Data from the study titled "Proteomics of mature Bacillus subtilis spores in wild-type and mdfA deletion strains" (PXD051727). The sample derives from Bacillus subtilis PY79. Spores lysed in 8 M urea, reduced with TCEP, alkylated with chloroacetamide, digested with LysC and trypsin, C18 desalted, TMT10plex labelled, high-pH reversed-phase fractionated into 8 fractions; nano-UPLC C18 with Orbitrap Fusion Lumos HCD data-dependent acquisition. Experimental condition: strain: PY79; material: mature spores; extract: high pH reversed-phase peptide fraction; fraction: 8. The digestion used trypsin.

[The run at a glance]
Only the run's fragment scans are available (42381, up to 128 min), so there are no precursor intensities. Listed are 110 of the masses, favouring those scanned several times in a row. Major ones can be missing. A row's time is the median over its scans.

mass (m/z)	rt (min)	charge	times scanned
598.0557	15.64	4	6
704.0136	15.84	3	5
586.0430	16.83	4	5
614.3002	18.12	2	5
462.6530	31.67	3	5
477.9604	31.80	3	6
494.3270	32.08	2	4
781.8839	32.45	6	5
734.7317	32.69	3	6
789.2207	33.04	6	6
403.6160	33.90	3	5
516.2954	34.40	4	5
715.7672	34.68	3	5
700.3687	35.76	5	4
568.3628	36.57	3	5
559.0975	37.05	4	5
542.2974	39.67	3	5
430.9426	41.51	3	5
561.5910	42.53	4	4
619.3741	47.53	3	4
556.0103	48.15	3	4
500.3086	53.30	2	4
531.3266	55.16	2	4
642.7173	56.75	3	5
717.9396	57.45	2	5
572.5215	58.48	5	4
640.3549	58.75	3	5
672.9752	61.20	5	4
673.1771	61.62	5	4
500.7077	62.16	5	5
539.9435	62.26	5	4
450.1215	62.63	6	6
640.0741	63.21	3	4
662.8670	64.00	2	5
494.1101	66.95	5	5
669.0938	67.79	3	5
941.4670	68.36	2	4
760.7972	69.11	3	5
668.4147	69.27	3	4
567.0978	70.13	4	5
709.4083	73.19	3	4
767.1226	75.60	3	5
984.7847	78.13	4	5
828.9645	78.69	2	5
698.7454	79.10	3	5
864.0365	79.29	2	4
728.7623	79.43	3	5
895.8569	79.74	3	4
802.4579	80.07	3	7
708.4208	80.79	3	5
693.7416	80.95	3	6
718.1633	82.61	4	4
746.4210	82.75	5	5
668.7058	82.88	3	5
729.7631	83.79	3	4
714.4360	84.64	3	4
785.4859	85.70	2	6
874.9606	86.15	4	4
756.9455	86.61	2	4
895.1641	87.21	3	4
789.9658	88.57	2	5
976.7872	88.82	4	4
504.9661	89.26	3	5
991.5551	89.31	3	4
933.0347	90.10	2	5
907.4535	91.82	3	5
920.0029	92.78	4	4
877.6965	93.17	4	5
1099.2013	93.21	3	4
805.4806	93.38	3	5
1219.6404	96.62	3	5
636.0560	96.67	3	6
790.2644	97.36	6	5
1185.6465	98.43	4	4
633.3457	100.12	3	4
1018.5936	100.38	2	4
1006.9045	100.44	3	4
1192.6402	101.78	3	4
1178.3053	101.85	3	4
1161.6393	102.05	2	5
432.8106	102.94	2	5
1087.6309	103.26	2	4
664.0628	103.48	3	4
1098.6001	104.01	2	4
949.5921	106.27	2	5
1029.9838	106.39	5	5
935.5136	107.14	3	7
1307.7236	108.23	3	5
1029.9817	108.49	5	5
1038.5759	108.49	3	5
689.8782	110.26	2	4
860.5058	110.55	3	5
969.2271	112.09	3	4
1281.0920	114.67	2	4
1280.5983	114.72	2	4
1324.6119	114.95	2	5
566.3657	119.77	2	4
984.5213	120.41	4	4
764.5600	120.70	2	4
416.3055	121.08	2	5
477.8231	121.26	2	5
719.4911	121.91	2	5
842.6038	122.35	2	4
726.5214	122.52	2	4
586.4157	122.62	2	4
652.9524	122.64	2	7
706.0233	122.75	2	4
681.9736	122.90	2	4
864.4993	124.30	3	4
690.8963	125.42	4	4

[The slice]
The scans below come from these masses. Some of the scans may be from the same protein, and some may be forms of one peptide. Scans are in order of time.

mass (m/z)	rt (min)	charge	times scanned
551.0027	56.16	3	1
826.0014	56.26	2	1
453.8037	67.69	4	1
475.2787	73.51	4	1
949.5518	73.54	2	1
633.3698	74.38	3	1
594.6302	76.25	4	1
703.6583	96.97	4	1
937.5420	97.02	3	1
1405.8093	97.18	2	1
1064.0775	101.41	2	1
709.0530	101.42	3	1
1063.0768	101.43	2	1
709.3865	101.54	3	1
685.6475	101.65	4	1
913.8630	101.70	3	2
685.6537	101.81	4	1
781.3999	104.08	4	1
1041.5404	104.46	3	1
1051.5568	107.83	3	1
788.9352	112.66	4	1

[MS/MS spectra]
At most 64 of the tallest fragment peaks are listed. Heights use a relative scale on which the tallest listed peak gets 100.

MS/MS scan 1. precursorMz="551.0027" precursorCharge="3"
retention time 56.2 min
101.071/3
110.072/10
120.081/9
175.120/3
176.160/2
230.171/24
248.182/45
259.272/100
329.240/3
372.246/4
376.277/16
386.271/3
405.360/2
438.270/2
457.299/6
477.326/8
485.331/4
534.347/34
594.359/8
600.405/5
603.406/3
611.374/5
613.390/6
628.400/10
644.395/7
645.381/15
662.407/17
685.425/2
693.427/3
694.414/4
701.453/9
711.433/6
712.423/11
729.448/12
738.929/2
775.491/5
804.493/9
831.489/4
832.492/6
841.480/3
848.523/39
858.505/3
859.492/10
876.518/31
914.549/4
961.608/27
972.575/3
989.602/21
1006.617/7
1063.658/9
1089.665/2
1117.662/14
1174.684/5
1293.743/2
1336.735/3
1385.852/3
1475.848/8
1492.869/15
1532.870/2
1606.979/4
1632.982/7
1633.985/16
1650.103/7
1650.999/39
Peptide: [TMT6plex]-RLETFLQGTK[TMT6plex]
Probability: 0.99
Explained peaks:
m/z 101.07: immonium Q
m/z 120.08: immonium F
m/z 230.17: whole tag
m/z 376.28: y1
m/z 386.27: b1
m/z 477.33: y2
m/z 534.35: y3
m/z 600.41: a3
m/z 611.37: b3-NH3
m/z 628.40: b3
m/z 644.40: y4-H2O
m/z 645.38: y4-NH3
m/z 662.41: y4
m/z 701.45: a4
m/z 711.43: b4-H2O
m/z 712.42: b4-NH3
m/z 729.45: b4
m/z 775.49: y5
m/z 848.52: a5
m/z 858.51: b5-H2O
m/z 859.49: b5-NH3
m/z 876.52: b5
m/z 961.61: a6
m/z 972.58: b6-NH3
m/z 989.60: b6
m/z 1089.67: a7
m/z 1117.66: b7
m/z 1174.68: b8
m/z 1651.00: precursor

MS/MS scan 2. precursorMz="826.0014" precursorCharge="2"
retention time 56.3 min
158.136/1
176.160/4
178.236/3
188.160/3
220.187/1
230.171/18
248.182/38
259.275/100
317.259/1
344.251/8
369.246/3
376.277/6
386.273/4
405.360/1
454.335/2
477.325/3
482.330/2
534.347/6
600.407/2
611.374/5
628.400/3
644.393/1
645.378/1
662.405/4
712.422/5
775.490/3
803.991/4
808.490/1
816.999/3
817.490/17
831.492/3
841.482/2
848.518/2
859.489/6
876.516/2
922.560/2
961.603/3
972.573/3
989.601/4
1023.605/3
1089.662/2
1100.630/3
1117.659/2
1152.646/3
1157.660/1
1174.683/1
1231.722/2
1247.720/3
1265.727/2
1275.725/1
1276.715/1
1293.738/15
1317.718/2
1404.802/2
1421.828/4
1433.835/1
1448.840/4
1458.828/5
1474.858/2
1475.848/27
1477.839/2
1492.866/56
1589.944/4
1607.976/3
Same neutral mass as scan 1, at another charge and at about the same time. Shared peaks include scan 1's b6, b7, b8, y1, y2, y3, y4 and y5.
Peptide: [TMT6plex]-RLETFLQGTK[TMT6plex]
Probability: 0.99
Explained peaks:
m/z 230.17: whole tag
m/z 376.28: y1
m/z 386.27: b1
m/z 477.33: y2
m/z 482.33: b2-NH3
m/z 534.35: y3
m/z 600.41: a3
m/z 611.37: b3-NH3
m/z 628.40: b3
m/z 644.39: y4-H2O
m/z 645.38: y4-NH3
m/z 662.41: y4
m/z 712.42: b4-NH3
m/z 775.49: y5
m/z 817.00: precursor-H2O^2+
m/z 817.49: precursor-NH3^2+
m/z 848.52: a5
m/z 859.49: b5-NH3
m/z 876.52: b5
m/z 922.56: y6
m/z 961.60: a6
m/z 972.57: b6-NH3
m/z 989.60: b6
m/z 1023.61: y7
m/z 1089.66: a7
m/z 1100.63: b7-NH3
m/z 1117.66: b7
m/z 1152.65: y8
m/z 1157.66: b8-NH3
m/z 1174.68: b8
m/z 1247.72: y9-H2O
m/z 1265.73: y9
m/z 1275.73: b9

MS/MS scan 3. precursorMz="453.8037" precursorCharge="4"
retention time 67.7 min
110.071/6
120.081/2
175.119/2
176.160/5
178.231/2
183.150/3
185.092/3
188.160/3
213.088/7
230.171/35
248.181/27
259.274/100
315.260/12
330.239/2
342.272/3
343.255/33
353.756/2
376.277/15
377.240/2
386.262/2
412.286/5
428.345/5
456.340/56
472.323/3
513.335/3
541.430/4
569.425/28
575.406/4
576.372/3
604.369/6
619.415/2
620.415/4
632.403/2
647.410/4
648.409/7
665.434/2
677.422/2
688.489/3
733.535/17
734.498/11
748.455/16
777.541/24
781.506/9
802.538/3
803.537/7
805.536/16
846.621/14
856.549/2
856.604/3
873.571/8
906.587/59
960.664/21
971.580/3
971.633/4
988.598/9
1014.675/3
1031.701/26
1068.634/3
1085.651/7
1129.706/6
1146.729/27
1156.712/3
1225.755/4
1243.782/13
Peptide: [TMT6plex]-ILLPDANLK[TMT6plex]K[TMT6plex]
Probability: 0.99
Explained peaks:
m/z 185.09: int PD-CO
m/z 213.09: int PD
m/z 230.17: whole tag
m/z 315.26: a1
m/z 343.26: b1
m/z 376.28: y1
m/z 428.35: a2
m/z 456.34: b2
m/z 472.32: y4-NH3^2+
m/z 541.43: a3
m/z 569.43: b3
m/z 733.54: y2
m/z 781.51: b5
m/z 846.62: y3
m/z 960.66: y4
m/z 1014.68: y5-NH3
m/z 1031.70: y5
m/z 1129.71: y6-NH3
m/z 1146.73: y6
m/z 1243.78: y7

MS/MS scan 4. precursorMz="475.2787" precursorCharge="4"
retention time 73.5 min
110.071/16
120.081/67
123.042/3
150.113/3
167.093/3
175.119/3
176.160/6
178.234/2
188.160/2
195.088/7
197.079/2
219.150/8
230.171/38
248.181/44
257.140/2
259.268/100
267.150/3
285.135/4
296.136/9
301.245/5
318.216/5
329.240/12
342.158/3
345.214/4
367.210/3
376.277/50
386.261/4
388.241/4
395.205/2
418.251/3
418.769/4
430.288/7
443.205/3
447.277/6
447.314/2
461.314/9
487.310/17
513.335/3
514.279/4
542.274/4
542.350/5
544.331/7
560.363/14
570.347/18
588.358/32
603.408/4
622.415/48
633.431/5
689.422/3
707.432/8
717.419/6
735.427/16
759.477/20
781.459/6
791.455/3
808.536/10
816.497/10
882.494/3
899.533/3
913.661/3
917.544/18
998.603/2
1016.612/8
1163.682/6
Peptide: [TMT6plex]-VTGTFFVTGHFVK[TMT6plex]
Probability: 0.99
Explained peaks:
m/z 110.07: immonium H
m/z 120.08: immonium F
m/z 167.09: int GH-CO
m/z 195.09: int GH
m/z 230.17: whole tag
m/z 257.14: int HF-CO
m/z 285.14: int HF
m/z 296.14: int TGH
m/z 301.25: a1
m/z 329.24: b1
m/z 342.16: int GHF
m/z 376.28: y1
m/z 395.21: int VTGH
m/z 430.29: b2
m/z 443.21: int TGHF
m/z 487.31: b3
m/z 560.36: a4
m/z 570.35: b4-H2O
m/z 588.36: b4
m/z 622.42: y3
m/z 707.43: a5
m/z 717.42: b5-H2O
m/z 735.43: b5
m/z 759.48: y4
m/z 816.50: y5
m/z 882.49: b6
m/z 899.53: y6-H2O
m/z 917.54: y6
m/z 998.60: y7-H2O
m/z 1016.61: y7
m/z 1163.68: y8

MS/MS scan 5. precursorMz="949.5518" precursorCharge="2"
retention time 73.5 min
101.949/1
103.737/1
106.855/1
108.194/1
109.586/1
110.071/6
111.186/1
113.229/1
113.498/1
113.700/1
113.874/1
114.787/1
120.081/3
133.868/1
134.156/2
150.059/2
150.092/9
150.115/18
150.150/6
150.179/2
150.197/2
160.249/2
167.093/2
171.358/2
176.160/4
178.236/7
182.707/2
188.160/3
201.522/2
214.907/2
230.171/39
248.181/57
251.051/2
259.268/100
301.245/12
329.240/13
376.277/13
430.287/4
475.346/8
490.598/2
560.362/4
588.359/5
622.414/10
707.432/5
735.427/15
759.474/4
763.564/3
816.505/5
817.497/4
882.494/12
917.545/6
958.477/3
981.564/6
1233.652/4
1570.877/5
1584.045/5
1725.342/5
Same neutral mass as scan 4, at another charge and at about the same time. Recurring here: scan 4's b2, b4, b5, b6, y1, y3, y4 and y6.
Peptide: [TMT6plex]-VTGTFFVTGHFVK[TMT6plex]
Probability: 0.99
Explained peaks:
m/z 110.07: immonium H
m/z 120.08: immonium F
m/z 230.17: whole tag
m/z 301.25: a1
m/z 329.24: b1
m/z 376.28: y1
m/z 430.29: b2
m/z 475.35: y2
m/z 560.36: a4
m/z 588.36: b4
m/z 622.41: y3
m/z 707.43: a5
m/z 735.43: b5
m/z 759.47: y4
m/z 882.49: b6
m/z 917.55: y6
m/z 981.56: b7

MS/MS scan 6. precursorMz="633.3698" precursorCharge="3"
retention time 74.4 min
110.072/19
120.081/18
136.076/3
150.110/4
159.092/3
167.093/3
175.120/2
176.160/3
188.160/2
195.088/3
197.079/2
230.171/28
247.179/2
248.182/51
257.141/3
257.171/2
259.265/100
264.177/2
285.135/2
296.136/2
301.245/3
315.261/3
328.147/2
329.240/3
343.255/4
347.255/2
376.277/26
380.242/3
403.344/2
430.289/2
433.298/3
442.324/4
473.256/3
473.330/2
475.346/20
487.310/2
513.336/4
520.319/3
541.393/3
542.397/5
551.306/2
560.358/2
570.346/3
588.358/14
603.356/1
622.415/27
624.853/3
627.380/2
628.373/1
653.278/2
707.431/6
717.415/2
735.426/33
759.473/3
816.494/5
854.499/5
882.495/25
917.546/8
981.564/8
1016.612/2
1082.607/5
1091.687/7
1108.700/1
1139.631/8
Same neutral mass as scan 5, at another charge. Shared peaks include that scan's b5, b6, b7, y1, y2, y3, y4 and y6.
Peptide: [TMT6plex]-VTGTFFVTGHFVK[TMT6plex]
Probability: 0.99
Explained peaks:
m/z 110.07: immonium H
m/z 120.08: immonium F
m/z 167.09: int GH-CO
m/z 195.09: int GH
m/z 230.17: whole tag
m/z 257.14: int HF-CO
m/z 285.14: int HF
m/z 296.14: int TGH
m/z 301.25: a1
m/z 329.24: b1
m/z 376.28: y1
m/z 380.24: y4^2+
m/z 430.29: b2
m/z 475.35: y2
m/z 487.31: b3
m/z 560.36: a4
m/z 570.35: b4-H2O
m/z 588.36: b4
m/z 622.42: y3
m/z 707.43: a5
m/z 717.42: b5-H2O
m/z 735.43: b5
m/z 759.47: y4
m/z 816.49: y5
m/z 854.50: a6
m/z 882.50: b6
m/z 917.55: y6
m/z 981.56: b7
m/z 1016.61: y7
m/z 1082.61: b8
m/z 1139.63: b9

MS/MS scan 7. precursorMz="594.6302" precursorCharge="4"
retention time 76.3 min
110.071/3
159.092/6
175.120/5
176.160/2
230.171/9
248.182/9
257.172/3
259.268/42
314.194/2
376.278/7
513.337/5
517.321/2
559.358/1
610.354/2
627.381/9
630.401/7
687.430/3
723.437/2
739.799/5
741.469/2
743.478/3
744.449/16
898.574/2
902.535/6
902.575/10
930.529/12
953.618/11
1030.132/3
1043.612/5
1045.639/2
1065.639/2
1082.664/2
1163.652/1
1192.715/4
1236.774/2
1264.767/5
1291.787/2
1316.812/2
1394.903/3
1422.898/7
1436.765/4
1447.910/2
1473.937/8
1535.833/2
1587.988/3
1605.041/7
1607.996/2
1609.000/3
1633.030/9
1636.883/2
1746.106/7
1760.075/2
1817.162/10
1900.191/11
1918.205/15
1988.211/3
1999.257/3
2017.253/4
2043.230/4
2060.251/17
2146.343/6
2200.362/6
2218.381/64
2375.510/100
Peptide: [TMT6plex]-SIK[TMT6plex]DYK[TMT6plex]PILATVIAR
Probability: 0.99
Explained peaks:
m/z 175.12: y1
m/z 230.17: whole tag
m/z 559.36: y5
m/z 630.40: y6
m/z 743.48: y7
m/z 902.58: b4
m/z 953.62: y9
m/z 1065.64: b5
m/z 1394.90: a6
m/z 1422.90: b6
m/z 1473.94: y11
m/z 1605.04: a8
m/z 1633.03: b8
m/z 1746.11: b9
m/z 1817.16: b10
m/z 1900.19: b11-H2O
m/z 1918.21: b11
m/z 1999.26: b12-H2O
m/z 2375.51: precursor

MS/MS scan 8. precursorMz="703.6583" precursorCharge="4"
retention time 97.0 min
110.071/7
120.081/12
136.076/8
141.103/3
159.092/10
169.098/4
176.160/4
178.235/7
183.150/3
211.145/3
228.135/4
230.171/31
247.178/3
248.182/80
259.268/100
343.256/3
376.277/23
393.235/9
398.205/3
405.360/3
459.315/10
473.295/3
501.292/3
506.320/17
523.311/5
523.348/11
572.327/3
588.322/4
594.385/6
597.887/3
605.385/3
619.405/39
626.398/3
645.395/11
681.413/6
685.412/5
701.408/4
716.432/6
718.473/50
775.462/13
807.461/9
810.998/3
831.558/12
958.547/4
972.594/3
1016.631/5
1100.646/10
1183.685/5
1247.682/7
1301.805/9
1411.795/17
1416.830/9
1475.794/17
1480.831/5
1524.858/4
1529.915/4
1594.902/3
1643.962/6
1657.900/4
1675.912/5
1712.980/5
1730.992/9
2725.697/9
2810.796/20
Peptide: [TMT6plex]-YLLVINASNIDK[TMT6plex]DLAWM[Oxidation]K[TMT6plex] selected as M+1
Probability: 0.95
Explained peaks:
m/z 136.08: immonium Y
m/z 159.09: immonium W
m/z 230.17: whole tag
m/z 376.28: y1
m/z 393.24: b1
m/z 459.32: y2-CH4SO
m/z 506.32: b2
m/z 523.31: y2
m/z 588.32: int DK[TMT6plex]D
m/z 619.41: b3
m/z 645.40: y3-CH4SO
m/z 701.41: int IDK[TMT6plex]D
m/z 716.43: y4-CH4SO
m/z 718.47: b4
m/z 831.56: b5
m/z 1016.63: b7
m/z 1301.81: y7-CH4SO
m/z 1416.83: y8-CH4SO
m/z 1480.83: y8
m/z 1529.92: y9-CH4SO
m/z 1643.96: y10-CH4SO
m/z 1730.99: y11-CH4SO

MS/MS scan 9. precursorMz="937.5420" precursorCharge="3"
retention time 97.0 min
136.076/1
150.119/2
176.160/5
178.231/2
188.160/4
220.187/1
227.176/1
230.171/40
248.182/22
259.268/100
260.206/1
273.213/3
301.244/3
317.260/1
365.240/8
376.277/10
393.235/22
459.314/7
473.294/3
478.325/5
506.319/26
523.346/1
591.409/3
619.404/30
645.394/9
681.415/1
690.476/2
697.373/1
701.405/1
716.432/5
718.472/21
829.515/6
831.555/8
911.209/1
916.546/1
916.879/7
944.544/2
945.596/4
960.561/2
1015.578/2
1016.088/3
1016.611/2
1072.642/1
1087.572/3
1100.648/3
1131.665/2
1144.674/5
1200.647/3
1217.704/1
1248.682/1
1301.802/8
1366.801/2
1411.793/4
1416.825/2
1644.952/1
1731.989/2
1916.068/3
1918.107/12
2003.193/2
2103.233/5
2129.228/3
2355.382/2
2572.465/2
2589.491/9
Peptide: [TMT6plex]-YLLVINASNIDK[TMT6plex]DLAWM[Oxidation]K[TMT6plex]
Probability: 0.99
Explained peaks:
m/z 136.08: immonium Y
m/z 230.17: whole tag
m/z 365.24: a1
m/z 376.28: y1
m/z 393.24: b1
m/z 459.31: y2-CH4SO
m/z 478.33: a2
m/z 506.32: b2
m/z 591.41: a3
m/z 619.40: b3
m/z 645.39: y3-CH4SO
m/z 690.48: a4
m/z 701.41: int IDK[TMT6plex]D
m/z 716.43: y4-CH4SO
m/z 718.47: b4
m/z 829.52: y5-CH4SO
m/z 831.56: b5
m/z 944.54: y6-CH4SO
m/z 945.60: b6
m/z 1016.09: b14^2+
m/z 1144.67: b16^2+
m/z 1217.70: b9
m/z 1301.80: y7-CH4SO
m/z 1416.83: y8-CH4SO
m/z 1916.07: y13-CH4SO
m/z 1918.11: b13

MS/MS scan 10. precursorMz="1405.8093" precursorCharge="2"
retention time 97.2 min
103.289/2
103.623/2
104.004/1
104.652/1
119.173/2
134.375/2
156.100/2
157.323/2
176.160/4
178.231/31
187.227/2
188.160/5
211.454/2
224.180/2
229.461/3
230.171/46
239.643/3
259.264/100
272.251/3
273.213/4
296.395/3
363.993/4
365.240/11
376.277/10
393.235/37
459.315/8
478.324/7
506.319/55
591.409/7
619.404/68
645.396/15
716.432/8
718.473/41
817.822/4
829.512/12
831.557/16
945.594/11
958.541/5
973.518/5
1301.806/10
The same neutral mass as scan 9, at another charge and at about the same time. The peaks in common include that scan's b1, b2, b3, b4, b5, b6 and y1.
Peptide: [TMT6plex]-YLLVINASNIDK[TMT6plex]DLAWM[Oxidation]K[TMT6plex]
Probability: 0.90
Explained peaks:
m/z 230.17: whole tag
m/z 365.24: a1
m/z 376.28: y1
m/z 393.24: b1
m/z 459.32: y2-CH4SO
m/z 478.32: a2
m/z 506.32: b2
m/z 591.41: a3
m/z 619.40: b3
m/z 645.40: y3-CH4SO
m/z 716.43: y4-CH4SO
m/z 718.47: b4
m/z 829.51: y5-CH4SO
m/z 831.56: b5
m/z 945.59: b6
m/z 1301.81: y7-CH4SO

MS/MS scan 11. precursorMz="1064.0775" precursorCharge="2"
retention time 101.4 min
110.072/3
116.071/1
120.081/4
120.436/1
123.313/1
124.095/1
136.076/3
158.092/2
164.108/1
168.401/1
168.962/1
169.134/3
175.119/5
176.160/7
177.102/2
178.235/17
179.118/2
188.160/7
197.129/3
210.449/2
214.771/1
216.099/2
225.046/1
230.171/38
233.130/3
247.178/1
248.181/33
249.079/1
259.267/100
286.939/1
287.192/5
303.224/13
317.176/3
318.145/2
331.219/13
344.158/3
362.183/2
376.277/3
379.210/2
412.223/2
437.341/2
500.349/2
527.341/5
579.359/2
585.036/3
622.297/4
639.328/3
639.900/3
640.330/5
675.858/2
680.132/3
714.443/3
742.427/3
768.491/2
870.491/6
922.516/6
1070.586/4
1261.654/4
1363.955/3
Peptide: [TMT6plex]-TPVSQQWFGILPYGFR selected as M+2
Probability: 0.99
Explained peaks:
m/z 120.08: immonium F
m/z 136.08: immonium Y
m/z 158.09: y1-NH3
m/z 175.12: y1
m/z 230.17: whole tag
m/z 303.22: a1
m/z 331.22: b1
m/z 362.18: y3-NH3
m/z 379.21: y3
m/z 527.34: b3
m/z 622.30: y5-NH3
m/z 639.33: y5
m/z 640.33: y5 isotope
m/z 742.43: b5
m/z 870.49: b6
m/z 922.52: y8

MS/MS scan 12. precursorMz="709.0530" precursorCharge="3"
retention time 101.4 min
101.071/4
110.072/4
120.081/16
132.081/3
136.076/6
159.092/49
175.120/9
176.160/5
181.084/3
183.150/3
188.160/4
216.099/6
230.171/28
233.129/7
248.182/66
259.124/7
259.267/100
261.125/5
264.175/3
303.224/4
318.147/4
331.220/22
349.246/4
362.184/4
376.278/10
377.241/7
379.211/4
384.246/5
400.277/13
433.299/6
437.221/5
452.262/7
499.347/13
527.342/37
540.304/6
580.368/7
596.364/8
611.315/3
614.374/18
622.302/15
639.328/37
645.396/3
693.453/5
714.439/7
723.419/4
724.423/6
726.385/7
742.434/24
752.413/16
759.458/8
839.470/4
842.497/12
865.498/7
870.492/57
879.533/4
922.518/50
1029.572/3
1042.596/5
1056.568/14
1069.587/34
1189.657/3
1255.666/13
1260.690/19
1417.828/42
Peptide: [TMT6plex]-TPVSQQWFGILPYGFR
Probability: 0.99
Explained peaks:
m/z 101.07: immonium Q
m/z 120.08: immonium F
m/z 136.08: immonium Y
m/z 159.09: immonium W
m/z 175.12: y1
m/z 216.10: int SQ
m/z 230.17: whole tag
m/z 233.13: int PY-CO
m/z 261.13: int PY
m/z 303.22: a1
m/z 318.15: int PYG
m/z 331.22: b1
m/z 362.18: y3-NH3
m/z 379.21: y3
m/z 400.28: a2
m/z 499.35: a3
m/z 527.34: b3
m/z 596.36: b4-H2O
m/z 614.37: b4
m/z 622.30: y5-NH3
m/z 639.33: y5
m/z 714.44: a5
m/z 724.42: b5-H2O
m/z 742.43: b5
m/z 752.41: y6
m/z 842.50: a6
m/z 865.50: y7
m/z 870.49: b6
m/z 922.52: y8
m/z 1056.57: b7
m/z 1069.59: y9
m/z 1255.67: y10

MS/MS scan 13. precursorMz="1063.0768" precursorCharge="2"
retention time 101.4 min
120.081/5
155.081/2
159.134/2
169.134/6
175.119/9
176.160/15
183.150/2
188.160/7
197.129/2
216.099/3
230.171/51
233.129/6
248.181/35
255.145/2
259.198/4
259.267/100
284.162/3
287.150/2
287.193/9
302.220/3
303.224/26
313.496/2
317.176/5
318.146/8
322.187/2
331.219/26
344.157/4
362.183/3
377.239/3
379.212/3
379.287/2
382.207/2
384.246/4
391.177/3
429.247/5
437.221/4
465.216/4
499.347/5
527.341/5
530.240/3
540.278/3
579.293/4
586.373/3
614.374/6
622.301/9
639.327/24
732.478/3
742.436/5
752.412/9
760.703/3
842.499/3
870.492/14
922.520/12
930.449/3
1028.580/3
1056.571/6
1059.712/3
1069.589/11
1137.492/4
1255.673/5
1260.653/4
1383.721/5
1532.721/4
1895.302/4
The same neutral mass as scan 12, at another charge and at about the same time. The peaks in common include that scan's b7, y1, y3, y5, y6, y8, y9 and y10.
Peptide: [TMT6plex]-TPVSQQWFGILPYGFR
Probability: 0.99
Explained peaks:
m/z 120.08: immonium F
m/z 175.12: y1
m/z 230.17: whole tag
m/z 284.16: int PVS
m/z 303.22: a1
m/z 318.15: int PYG
m/z 322.19: y2
m/z 331.22: b1
m/z 344.16: int SQQ
m/z 362.18: y3-NH3
m/z 379.21: y3
m/z 391.18: int WFG
m/z 465.22: int PYGF
m/z 499.35: a3
m/z 527.34: b3
m/z 530.24: int SQQW
m/z 540.28: int PVSQQ
m/z 614.37: b4
m/z 622.30: y5-NH3
m/z 639.33: y5
m/z 742.44: b5
m/z 752.41: y6
m/z 842.50: a6
m/z 870.49: b6
m/z 922.52: y8
m/z 1028.58: a7
m/z 1056.57: b7
m/z 1069.59: y9
m/z 1255.67: y10
m/z 1260.65: b9
m/z 1383.72: y11

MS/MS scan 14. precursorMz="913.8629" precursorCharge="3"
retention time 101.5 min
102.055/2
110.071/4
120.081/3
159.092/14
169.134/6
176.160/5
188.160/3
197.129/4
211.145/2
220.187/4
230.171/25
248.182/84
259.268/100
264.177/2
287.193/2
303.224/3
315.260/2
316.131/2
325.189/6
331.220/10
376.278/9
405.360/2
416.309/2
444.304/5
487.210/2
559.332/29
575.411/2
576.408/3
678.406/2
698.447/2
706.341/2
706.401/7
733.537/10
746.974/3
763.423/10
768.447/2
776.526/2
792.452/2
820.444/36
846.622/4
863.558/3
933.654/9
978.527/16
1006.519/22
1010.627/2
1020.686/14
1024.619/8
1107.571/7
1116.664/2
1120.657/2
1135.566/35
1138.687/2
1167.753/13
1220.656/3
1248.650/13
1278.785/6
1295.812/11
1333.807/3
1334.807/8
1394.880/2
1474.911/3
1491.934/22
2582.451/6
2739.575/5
Peptide: [TMT6plex]-TIDFGGWELPVQFSSIK[TMT6plex]K[TMT6plex]
Probability: 0.99
Explained peaks:
m/z 102.06: immonium E
m/z 120.08: immonium F
m/z 159.09: immonium W
m/z 169.13: int PV-CO
m/z 197.13: int PV
m/z 211.15: int LP
m/z 230.17: whole tag
m/z 303.22: a1
m/z 316.13: int WE
m/z 325.19: int PVQ
m/z 331.22: b1
m/z 376.28: y1
m/z 416.31: a2
m/z 444.30: b2
m/z 559.33: b3
m/z 678.41: a4
m/z 706.40: b4
m/z 733.54: y2
m/z 763.42: b5
m/z 792.45: a6
m/z 820.44: b6
m/z 846.62: y3
m/z 933.65: y4
m/z 978.53: a7
m/z 1006.52: b7
m/z 1020.69: y5
m/z 1107.57: a8
m/z 1135.57: b8
m/z 1167.75: y6
m/z 1220.66: a9
m/z 1248.65: b9
m/z 1278.79: y7-NH3
m/z 1295.81: y7
m/z 1394.88: y8
m/z 1474.91: y9-NH3
m/z 1491.93: y9
m/z 2739.58: precursor

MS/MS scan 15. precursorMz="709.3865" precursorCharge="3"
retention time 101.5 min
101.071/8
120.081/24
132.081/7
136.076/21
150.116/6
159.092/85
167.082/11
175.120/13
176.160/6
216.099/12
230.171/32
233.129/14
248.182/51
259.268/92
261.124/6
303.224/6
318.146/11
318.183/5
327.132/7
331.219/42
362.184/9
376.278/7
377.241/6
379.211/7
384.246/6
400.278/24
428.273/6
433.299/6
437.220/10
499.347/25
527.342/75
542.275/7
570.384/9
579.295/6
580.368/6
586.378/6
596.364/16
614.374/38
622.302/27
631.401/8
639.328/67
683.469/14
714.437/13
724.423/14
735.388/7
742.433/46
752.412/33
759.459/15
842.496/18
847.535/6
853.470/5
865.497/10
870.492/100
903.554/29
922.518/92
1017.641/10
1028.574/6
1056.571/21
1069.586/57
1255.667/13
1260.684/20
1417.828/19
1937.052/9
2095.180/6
Peptide: [TMT6plex]-TPVSQQWFGILPYGFR selected as M+1
Probability: 0.99
Explained peaks:
m/z 101.07: immonium Q
m/z 120.08: immonium F
m/z 136.08: immonium Y
m/z 159.09: immonium W
m/z 175.12: y1
m/z 216.10: int SQ
m/z 230.17: whole tag
m/z 233.13: int PY-CO
m/z 261.12: int PY
m/z 303.22: a1
m/z 318.15: int PYG
m/z 318.18: int FGI
m/z 331.22: b1
m/z 362.18: y3-NH3
m/z 379.21: y3
m/z 400.28: a2
m/z 428.27: b2
m/z 499.35: a3
m/z 527.34: b3
m/z 542.28: y4
m/z 586.38: a4
m/z 596.36: b4-H2O
m/z 614.37: b4
m/z 622.30: y5-NH3
m/z 639.33: y5
m/z 714.44: a5
m/z 724.42: b5-H2O
m/z 735.39: y6-NH3
m/z 742.43: b5
m/z 752.41: y6
m/z 842.50: a6
m/z 853.47: b6-NH3
m/z 865.50: y7
m/z 870.49: b6
m/z 922.52: y8
m/z 1028.57: a7
m/z 1056.57: b7
m/z 1069.59: y9
m/z 1255.67: y10

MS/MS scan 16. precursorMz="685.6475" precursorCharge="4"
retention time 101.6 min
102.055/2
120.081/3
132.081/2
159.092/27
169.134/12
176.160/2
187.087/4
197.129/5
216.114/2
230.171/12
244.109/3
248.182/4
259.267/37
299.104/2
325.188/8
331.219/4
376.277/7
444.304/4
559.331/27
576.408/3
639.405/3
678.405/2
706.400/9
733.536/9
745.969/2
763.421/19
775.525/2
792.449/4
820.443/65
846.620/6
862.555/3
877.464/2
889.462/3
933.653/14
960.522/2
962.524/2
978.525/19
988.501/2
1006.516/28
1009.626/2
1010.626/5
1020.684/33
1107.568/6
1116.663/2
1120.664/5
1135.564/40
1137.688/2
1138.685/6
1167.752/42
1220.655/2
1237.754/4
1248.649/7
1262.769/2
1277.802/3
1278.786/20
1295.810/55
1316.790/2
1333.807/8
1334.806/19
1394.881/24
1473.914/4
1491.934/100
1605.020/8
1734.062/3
Same neutral mass as scan 14, in a different charge state and at about the same time. The peaks in common include scan 14's y2, y3, y4, y5, y6, y7, y8 and y9.
Peptide: [TMT6plex]-TIDFGGWELPVQFSSIK[TMT6plex]K[TMT6plex]
Probability: 0.99
Explained peaks:
m/z 102.06: immonium E
m/z 120.08: immonium F
m/z 159.09: immonium W
m/z 169.13: int PV-CO
m/z 197.13: int PV
m/z 216.11: int GW-CO
m/z 230.17: whole tag
m/z 244.11: int GW
m/z 325.19: int PVQ
m/z 331.22: b1
m/z 376.28: y1
m/z 444.30: b2
m/z 559.33: b3
m/z 639.41: y7-H2O^2+
m/z 678.41: a4
m/z 706.40: b4
m/z 733.54: y2
m/z 763.42: b5
m/z 792.45: a6
m/z 820.44: b6
m/z 846.62: y3
m/z 933.65: y4
m/z 978.53: a7
m/z 1006.52: b7
m/z 1020.68: y5
m/z 1107.57: a8
m/z 1135.56: b8
m/z 1167.75: y6
m/z 1220.66: a9
m/z 1248.65: b9
m/z 1277.80: y7-H2O
m/z 1278.79: y7-NH3
m/z 1295.81: y7
m/z 1394.88: y8
m/z 1473.91: y9-H2O
m/z 1491.93: y9
m/z 1605.02: y10
m/z 1734.06: y11

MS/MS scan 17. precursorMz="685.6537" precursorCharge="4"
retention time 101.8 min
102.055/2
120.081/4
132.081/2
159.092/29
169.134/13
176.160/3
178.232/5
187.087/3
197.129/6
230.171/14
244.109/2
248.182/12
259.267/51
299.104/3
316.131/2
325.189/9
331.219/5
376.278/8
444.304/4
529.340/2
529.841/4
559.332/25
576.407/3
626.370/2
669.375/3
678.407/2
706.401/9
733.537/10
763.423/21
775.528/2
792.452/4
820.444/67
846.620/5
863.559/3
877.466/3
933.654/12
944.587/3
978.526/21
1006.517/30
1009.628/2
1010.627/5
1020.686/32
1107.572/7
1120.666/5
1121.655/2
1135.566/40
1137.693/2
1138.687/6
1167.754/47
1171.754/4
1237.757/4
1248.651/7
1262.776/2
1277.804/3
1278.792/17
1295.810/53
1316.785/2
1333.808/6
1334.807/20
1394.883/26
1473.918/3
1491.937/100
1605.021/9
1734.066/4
The same neutral mass as scan 14, at another charge and at about the same time. The peaks in common include scan 14's y2, y3, y4, y5, y6, y7, y8 and y9.
Peptide: [TMT6plex]-TIDFGGWELPVQFSSIK[TMT6plex]K[TMT6plex]
Probability: 0.90
Explained peaks:
m/z 102.06: immonium E
m/z 120.08: immonium F
m/z 159.09: immonium W
m/z 169.13: int PV-CO
m/z 197.13: int PV
m/z 230.17: whole tag
m/z 244.11: int GW
m/z 316.13: int WE
m/z 325.19: int PVQ
m/z 331.22: b1
m/z 376.28: y1
m/z 444.30: b2
m/z 559.33: b3
m/z 678.41: a4
m/z 706.40: b4
m/z 733.54: y2
m/z 763.42: b5
m/z 792.45: a6
m/z 820.44: b6
m/z 846.62: y3
m/z 933.65: y4
m/z 978.53: a7
m/z 1006.52: b7
m/z 1020.69: y5
m/z 1107.57: a8
m/z 1135.57: b8
m/z 1167.75: y6
m/z 1248.65: b9
m/z 1277.80: y7-H2O
m/z 1278.79: y7-NH3
m/z 1295.81: y7
m/z 1394.88: y8
m/z 1473.92: y9-H2O
m/z 1491.94: y9
m/z 1605.02: y10
m/z 1734.07: y11

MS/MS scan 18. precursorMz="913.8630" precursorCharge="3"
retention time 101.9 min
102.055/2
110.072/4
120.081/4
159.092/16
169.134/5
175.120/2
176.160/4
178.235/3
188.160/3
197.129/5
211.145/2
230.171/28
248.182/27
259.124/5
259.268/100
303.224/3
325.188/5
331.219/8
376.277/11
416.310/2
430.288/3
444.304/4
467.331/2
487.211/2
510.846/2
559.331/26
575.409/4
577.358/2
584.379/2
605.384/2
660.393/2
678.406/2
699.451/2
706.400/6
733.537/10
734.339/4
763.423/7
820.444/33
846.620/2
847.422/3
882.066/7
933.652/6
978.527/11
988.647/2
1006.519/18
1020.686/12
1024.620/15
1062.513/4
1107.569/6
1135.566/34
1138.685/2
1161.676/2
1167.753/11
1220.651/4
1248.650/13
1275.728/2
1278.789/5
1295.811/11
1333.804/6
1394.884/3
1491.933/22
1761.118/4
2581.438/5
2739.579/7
Same precursor as scan 14 and at about the same time. The peaks in common include scan 14's y2, y3, y4, y5, y6, y7, y8 and y9.
Peptide: [TMT6plex]-TIDFGGWELPVQFSSIK[TMT6plex]K[TMT6plex]
Probability: 0.99
Explained peaks:
m/z 102.06: immonium E
m/z 120.08: immonium F
m/z 159.09: immonium W
m/z 169.13: int PV-CO
m/z 197.13: int PV
m/z 211.15: int LP
m/z 230.17: whole tag
m/z 303.22: a1
m/z 325.19: int PVQ
m/z 331.22: b1
m/z 376.28: y1
m/z 416.31: a2
m/z 444.30: b2
m/z 467.33: y4^2+
m/z 510.85: y5^2+
m/z 559.33: b3
m/z 584.38: y6^2+
m/z 678.41: a4
m/z 706.40: b4
m/z 733.54: y2
m/z 763.42: b5
m/z 820.44: b6
m/z 846.62: y3
m/z 933.65: y4
m/z 978.53: a7
m/z 1006.52: b7
m/z 1020.69: y5
m/z 1107.57: a8
m/z 1135.57: b8
m/z 1167.75: y6
m/z 1220.65: a9
m/z 1248.65: b9
m/z 1278.79: y7-NH3
m/z 1295.81: y7
m/z 1394.88: y8
m/z 1491.93: y9
m/z 2739.58: precursor

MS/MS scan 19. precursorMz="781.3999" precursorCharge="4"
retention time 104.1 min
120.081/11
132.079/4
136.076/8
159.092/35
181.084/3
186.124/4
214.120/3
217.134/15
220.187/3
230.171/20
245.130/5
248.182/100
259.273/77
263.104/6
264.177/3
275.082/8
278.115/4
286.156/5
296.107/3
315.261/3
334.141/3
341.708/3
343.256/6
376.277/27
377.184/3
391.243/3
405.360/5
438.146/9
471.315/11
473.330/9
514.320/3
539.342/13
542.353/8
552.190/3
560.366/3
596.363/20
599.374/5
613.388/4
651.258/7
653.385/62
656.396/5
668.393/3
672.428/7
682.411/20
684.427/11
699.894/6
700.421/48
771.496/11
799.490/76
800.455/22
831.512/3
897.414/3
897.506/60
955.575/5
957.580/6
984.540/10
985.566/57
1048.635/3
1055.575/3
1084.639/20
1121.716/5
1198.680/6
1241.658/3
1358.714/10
Peptide: [TMT6plex]-LQAGTVWVNC[Carbamidomethyl]YNVFDAASPFGGYK[TMT6plex]
Probability: 0.99
Explained peaks:
m/z 120.08: immonium F
m/z 136.08: immonium Y
m/z 159.09: immonium W
m/z 186.12: int VN-CO
m/z 214.12: int VN
m/z 217.13: int PF-CO
m/z 230.17: whole tag
m/z 245.13: int PF
m/z 263.10: int FD
m/z 275.08: int NC[Carbamidomethyl]
m/z 278.12: int YN
m/z 286.16: int VW
m/z 315.26: a1
m/z 334.14: int FDA
m/z 343.26: b1
m/z 376.28: y1
m/z 377.18: int YNV
m/z 438.15: int NC[Carbamidomethyl]Y
m/z 471.32: b2
m/z 539.34: y2
m/z 542.35: b3
m/z 552.19: int NC[Carbamidomethyl]YN
m/z 596.36: y3
m/z 599.37: b4
m/z 653.39: y4
m/z 672.43: a5
m/z 682.41: b5-H2O
m/z 700.42: b5
m/z 771.50: a6
m/z 799.49: b6
m/z 800.46: y5
m/z 897.51: y6
m/z 957.58: a7
m/z 984.54: y7
m/z 985.57: b7
m/z 1055.58: y8
m/z 1084.64: b8
m/z 1198.68: b9
m/z 1358.71: b10

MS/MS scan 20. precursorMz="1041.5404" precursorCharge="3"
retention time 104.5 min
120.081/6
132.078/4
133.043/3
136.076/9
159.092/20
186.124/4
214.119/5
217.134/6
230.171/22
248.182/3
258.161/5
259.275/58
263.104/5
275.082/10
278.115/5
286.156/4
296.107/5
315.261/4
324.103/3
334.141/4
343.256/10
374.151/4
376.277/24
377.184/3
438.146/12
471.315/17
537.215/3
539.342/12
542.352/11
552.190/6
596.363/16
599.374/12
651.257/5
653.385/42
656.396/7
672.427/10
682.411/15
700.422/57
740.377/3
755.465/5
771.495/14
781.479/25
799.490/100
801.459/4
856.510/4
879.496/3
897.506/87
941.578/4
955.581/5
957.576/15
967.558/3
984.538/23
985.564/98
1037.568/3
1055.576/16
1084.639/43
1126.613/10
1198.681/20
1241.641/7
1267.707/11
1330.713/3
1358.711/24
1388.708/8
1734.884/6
The same neutral mass as scan 19, at another charge and at about the same time. Shared peaks include scan 19's b10, y1, y2, y3, y4, y6, y7 and y8.
Peptide: [TMT6plex]-LQAGTVWVNC[Carbamidomethyl]YNVFDAASPFGGYK[TMT6plex]
Probability: 0.90
Explained peaks:
m/z 120.08: immonium F
m/z 133.04: immonium C(cam)
m/z 136.08: immonium Y
m/z 159.09: immonium W
m/z 186.12: int VN-CO
m/z 214.12: int VN
m/z 230.17: whole tag
m/z 258.16: int VW-CO
m/z 263.10: int FD
m/z 275.08: int NC[Carbamidomethyl]
m/z 278.12: int YN
m/z 286.16: int VW
m/z 296.11: int C[Carbamidomethyl]Y-CO
m/z 315.26: a1
m/z 324.10: int C[Carbamidomethyl]Y
m/z 334.14: int FDA
m/z 343.26: b1
m/z 374.15: int VNC[Carbamidomethyl]
m/z 376.28: y1
m/z 377.18: int YNV
m/z 438.15: int NC[Carbamidomethyl]Y
m/z 471.32: b2
m/z 537.22: int VNC[Carbamidomethyl]Y
m/z 539.34: y2
m/z 542.35: b3
m/z 552.19: int NC[Carbamidomethyl]YN
m/z 596.36: y3
m/z 599.37: b4
m/z 653.39: y4
m/z 672.43: a5
m/z 682.41: b5-H2O
m/z 700.42: b5
m/z 771.50: a6
m/z 781.48: b6-H2O
m/z 799.49: b6
m/z 897.51: y6
m/z 957.58: a7
m/z 967.56: b7-H2O
m/z 984.54: y7
m/z 985.56: b7
m/z 1037.57: y8-H2O
m/z 1055.58: y8
m/z 1084.64: b8
m/z 1126.61: y9
m/z 1198.68: b9
m/z 1241.64: y10
m/z 1330.71: a10
m/z 1358.71: b10
m/z 1388.71: y11
m/z 1734.88: b13

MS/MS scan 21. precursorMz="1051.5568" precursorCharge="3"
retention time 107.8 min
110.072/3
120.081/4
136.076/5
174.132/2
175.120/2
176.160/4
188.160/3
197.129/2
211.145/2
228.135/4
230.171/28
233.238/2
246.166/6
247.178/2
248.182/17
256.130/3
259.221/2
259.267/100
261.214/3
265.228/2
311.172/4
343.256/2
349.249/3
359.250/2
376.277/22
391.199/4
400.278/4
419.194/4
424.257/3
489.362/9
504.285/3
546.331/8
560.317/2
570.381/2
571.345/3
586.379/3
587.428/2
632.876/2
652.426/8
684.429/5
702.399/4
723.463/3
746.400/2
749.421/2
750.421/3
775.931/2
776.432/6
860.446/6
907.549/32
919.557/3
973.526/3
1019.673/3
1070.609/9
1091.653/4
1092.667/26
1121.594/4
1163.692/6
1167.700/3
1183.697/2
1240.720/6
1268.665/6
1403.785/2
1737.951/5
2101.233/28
Peptide: none found

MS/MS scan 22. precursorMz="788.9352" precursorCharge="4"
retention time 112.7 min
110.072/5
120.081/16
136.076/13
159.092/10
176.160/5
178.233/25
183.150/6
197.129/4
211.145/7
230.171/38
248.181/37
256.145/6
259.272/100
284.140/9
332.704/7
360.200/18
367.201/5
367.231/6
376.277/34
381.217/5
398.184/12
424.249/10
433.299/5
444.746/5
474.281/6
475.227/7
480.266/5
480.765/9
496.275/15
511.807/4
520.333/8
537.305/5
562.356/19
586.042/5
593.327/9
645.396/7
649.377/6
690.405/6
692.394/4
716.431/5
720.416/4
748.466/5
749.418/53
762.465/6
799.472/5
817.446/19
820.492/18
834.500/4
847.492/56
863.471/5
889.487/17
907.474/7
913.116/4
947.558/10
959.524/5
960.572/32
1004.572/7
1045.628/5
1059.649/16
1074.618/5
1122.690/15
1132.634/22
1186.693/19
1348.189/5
Peptide: [TMT6plex]-HEPVGVVGQIIPWNFPLLM[Oxidation]AM[Oxidation]WK[TMT6plex]
Probability: 0.90
Explained peaks:
m/z 110.07: immonium H
m/z 120.08: immonium F
m/z 159.09: immonium W
m/z 230.17: whole tag
m/z 367.23: b1
m/z 376.28: y1
m/z 398.18: int PWN
m/z 474.28: b7^2+
m/z 496.28: b2
m/z 562.36: y2
m/z 593.33: b3
m/z 645.40: y3-CH4SO
m/z 692.39: b4
m/z 716.43: y4-CH4SO
m/z 749.42: b5
m/z 863.47: y5-CH4SO
m/z 947.56: b7
m/z 1004.57: b8
m/z 1132.63: b9
m/z 1186.69: y8-CH4SO

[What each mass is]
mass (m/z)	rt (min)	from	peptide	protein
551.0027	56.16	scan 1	[TMT6plex]-RLETFLQGTK[TMT6plex]	dhaS
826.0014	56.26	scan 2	[TMT6plex]-RLETFLQGTK[TMT6plex]	dhaS
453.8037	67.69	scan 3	[TMT6plex]-ILLPDANLK[TMT6plex]K[TMT6plex]	dhaS
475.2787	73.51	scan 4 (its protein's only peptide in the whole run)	[TMT6plex]-VTGTFFVTGHFVK[TMT6plex]	pdaA (rests on one peptide)
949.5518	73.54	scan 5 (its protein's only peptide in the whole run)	[TMT6plex]-VTGTFFVTGHFVK[TMT6plex]	pdaA (rests on one peptide)
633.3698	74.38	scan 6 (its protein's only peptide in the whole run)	[TMT6plex]-VTGTFFVTGHFVK[TMT6plex]	pdaA (rests on one peptide)
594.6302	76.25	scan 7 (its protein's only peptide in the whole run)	[TMT6plex]-SIK[TMT6plex]DYK[TMT6plex]PILATVIAR	mreC (rests on one peptide)
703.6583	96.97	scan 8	[TMT6plex]-YLLVINASNIDK[TMT6plex]DLAWM[Oxidation]K[TMT6plex] selected as M+1	gcvT
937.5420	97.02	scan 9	[TMT6plex]-YLLVINASNIDK[TMT6plex]DLAWM[Oxidation]K[TMT6plex]	gcvT
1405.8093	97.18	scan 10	[TMT6plex]-YLLVINASNIDK[TMT6plex]DLAWM[Oxidation]K[TMT6plex]	gcvT
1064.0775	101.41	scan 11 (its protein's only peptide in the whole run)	[TMT6plex]-TPVSQQWFGILPYGFR selected as M+2	yqzE (rests on one peptide)
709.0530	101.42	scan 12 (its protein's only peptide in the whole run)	[TMT6plex]-TPVSQQWFGILPYGFR	yqzE (rests on one peptide)
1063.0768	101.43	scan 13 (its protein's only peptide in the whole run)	[TMT6plex]-TPVSQQWFGILPYGFR	yqzE (rests on one peptide)
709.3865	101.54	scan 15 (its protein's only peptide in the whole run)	[TMT6plex]-TPVSQQWFGILPYGFR selected as M+1	yqzE (rests on one peptide)
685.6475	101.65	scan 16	[TMT6plex]-TIDFGGWELPVQFSSIK[TMT6plex]K[TMT6plex]	gcvT
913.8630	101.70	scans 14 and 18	[TMT6plex]-TIDFGGWELPVQFSSIK[TMT6plex]K[TMT6plex]	gcvT
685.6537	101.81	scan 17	[TMT6plex]-TIDFGGWELPVQFSSIK[TMT6plex]K[TMT6plex]	gcvT
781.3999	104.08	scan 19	[TMT6plex]-LQAGTVWVNC[Carbamidomethyl]YNVFDAASPFGGYK[TMT6plex]	dhaS
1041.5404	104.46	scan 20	[TMT6plex]-LQAGTVWVNC[Carbamidomethyl]YNVFDAASPFGGYK[TMT6plex]	dhaS
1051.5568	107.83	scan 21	unlabelled	-
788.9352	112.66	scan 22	[TMT6plex]-HEPVGVVGQIIPWNFPLLM[Oxidation]AM[Oxidation]WK[TMT6plex]	dhaS

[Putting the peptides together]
- Scans 1, 2, 3, 19, 20 and 22: 4 peptides of Putative aldehyde dehydrogenase DhaS (dhaS, O34660). These scans cover residues 11-20, 155-177, 274-283 and 444-467 of its 495 residues.
- Scans 8, 9, 10, 14, 16, 17 and 18: 2 peptides of Aminomethyltransferase (gcvT, P54378). These scans cover residues 18-35 and 108-125 of its 362 residues.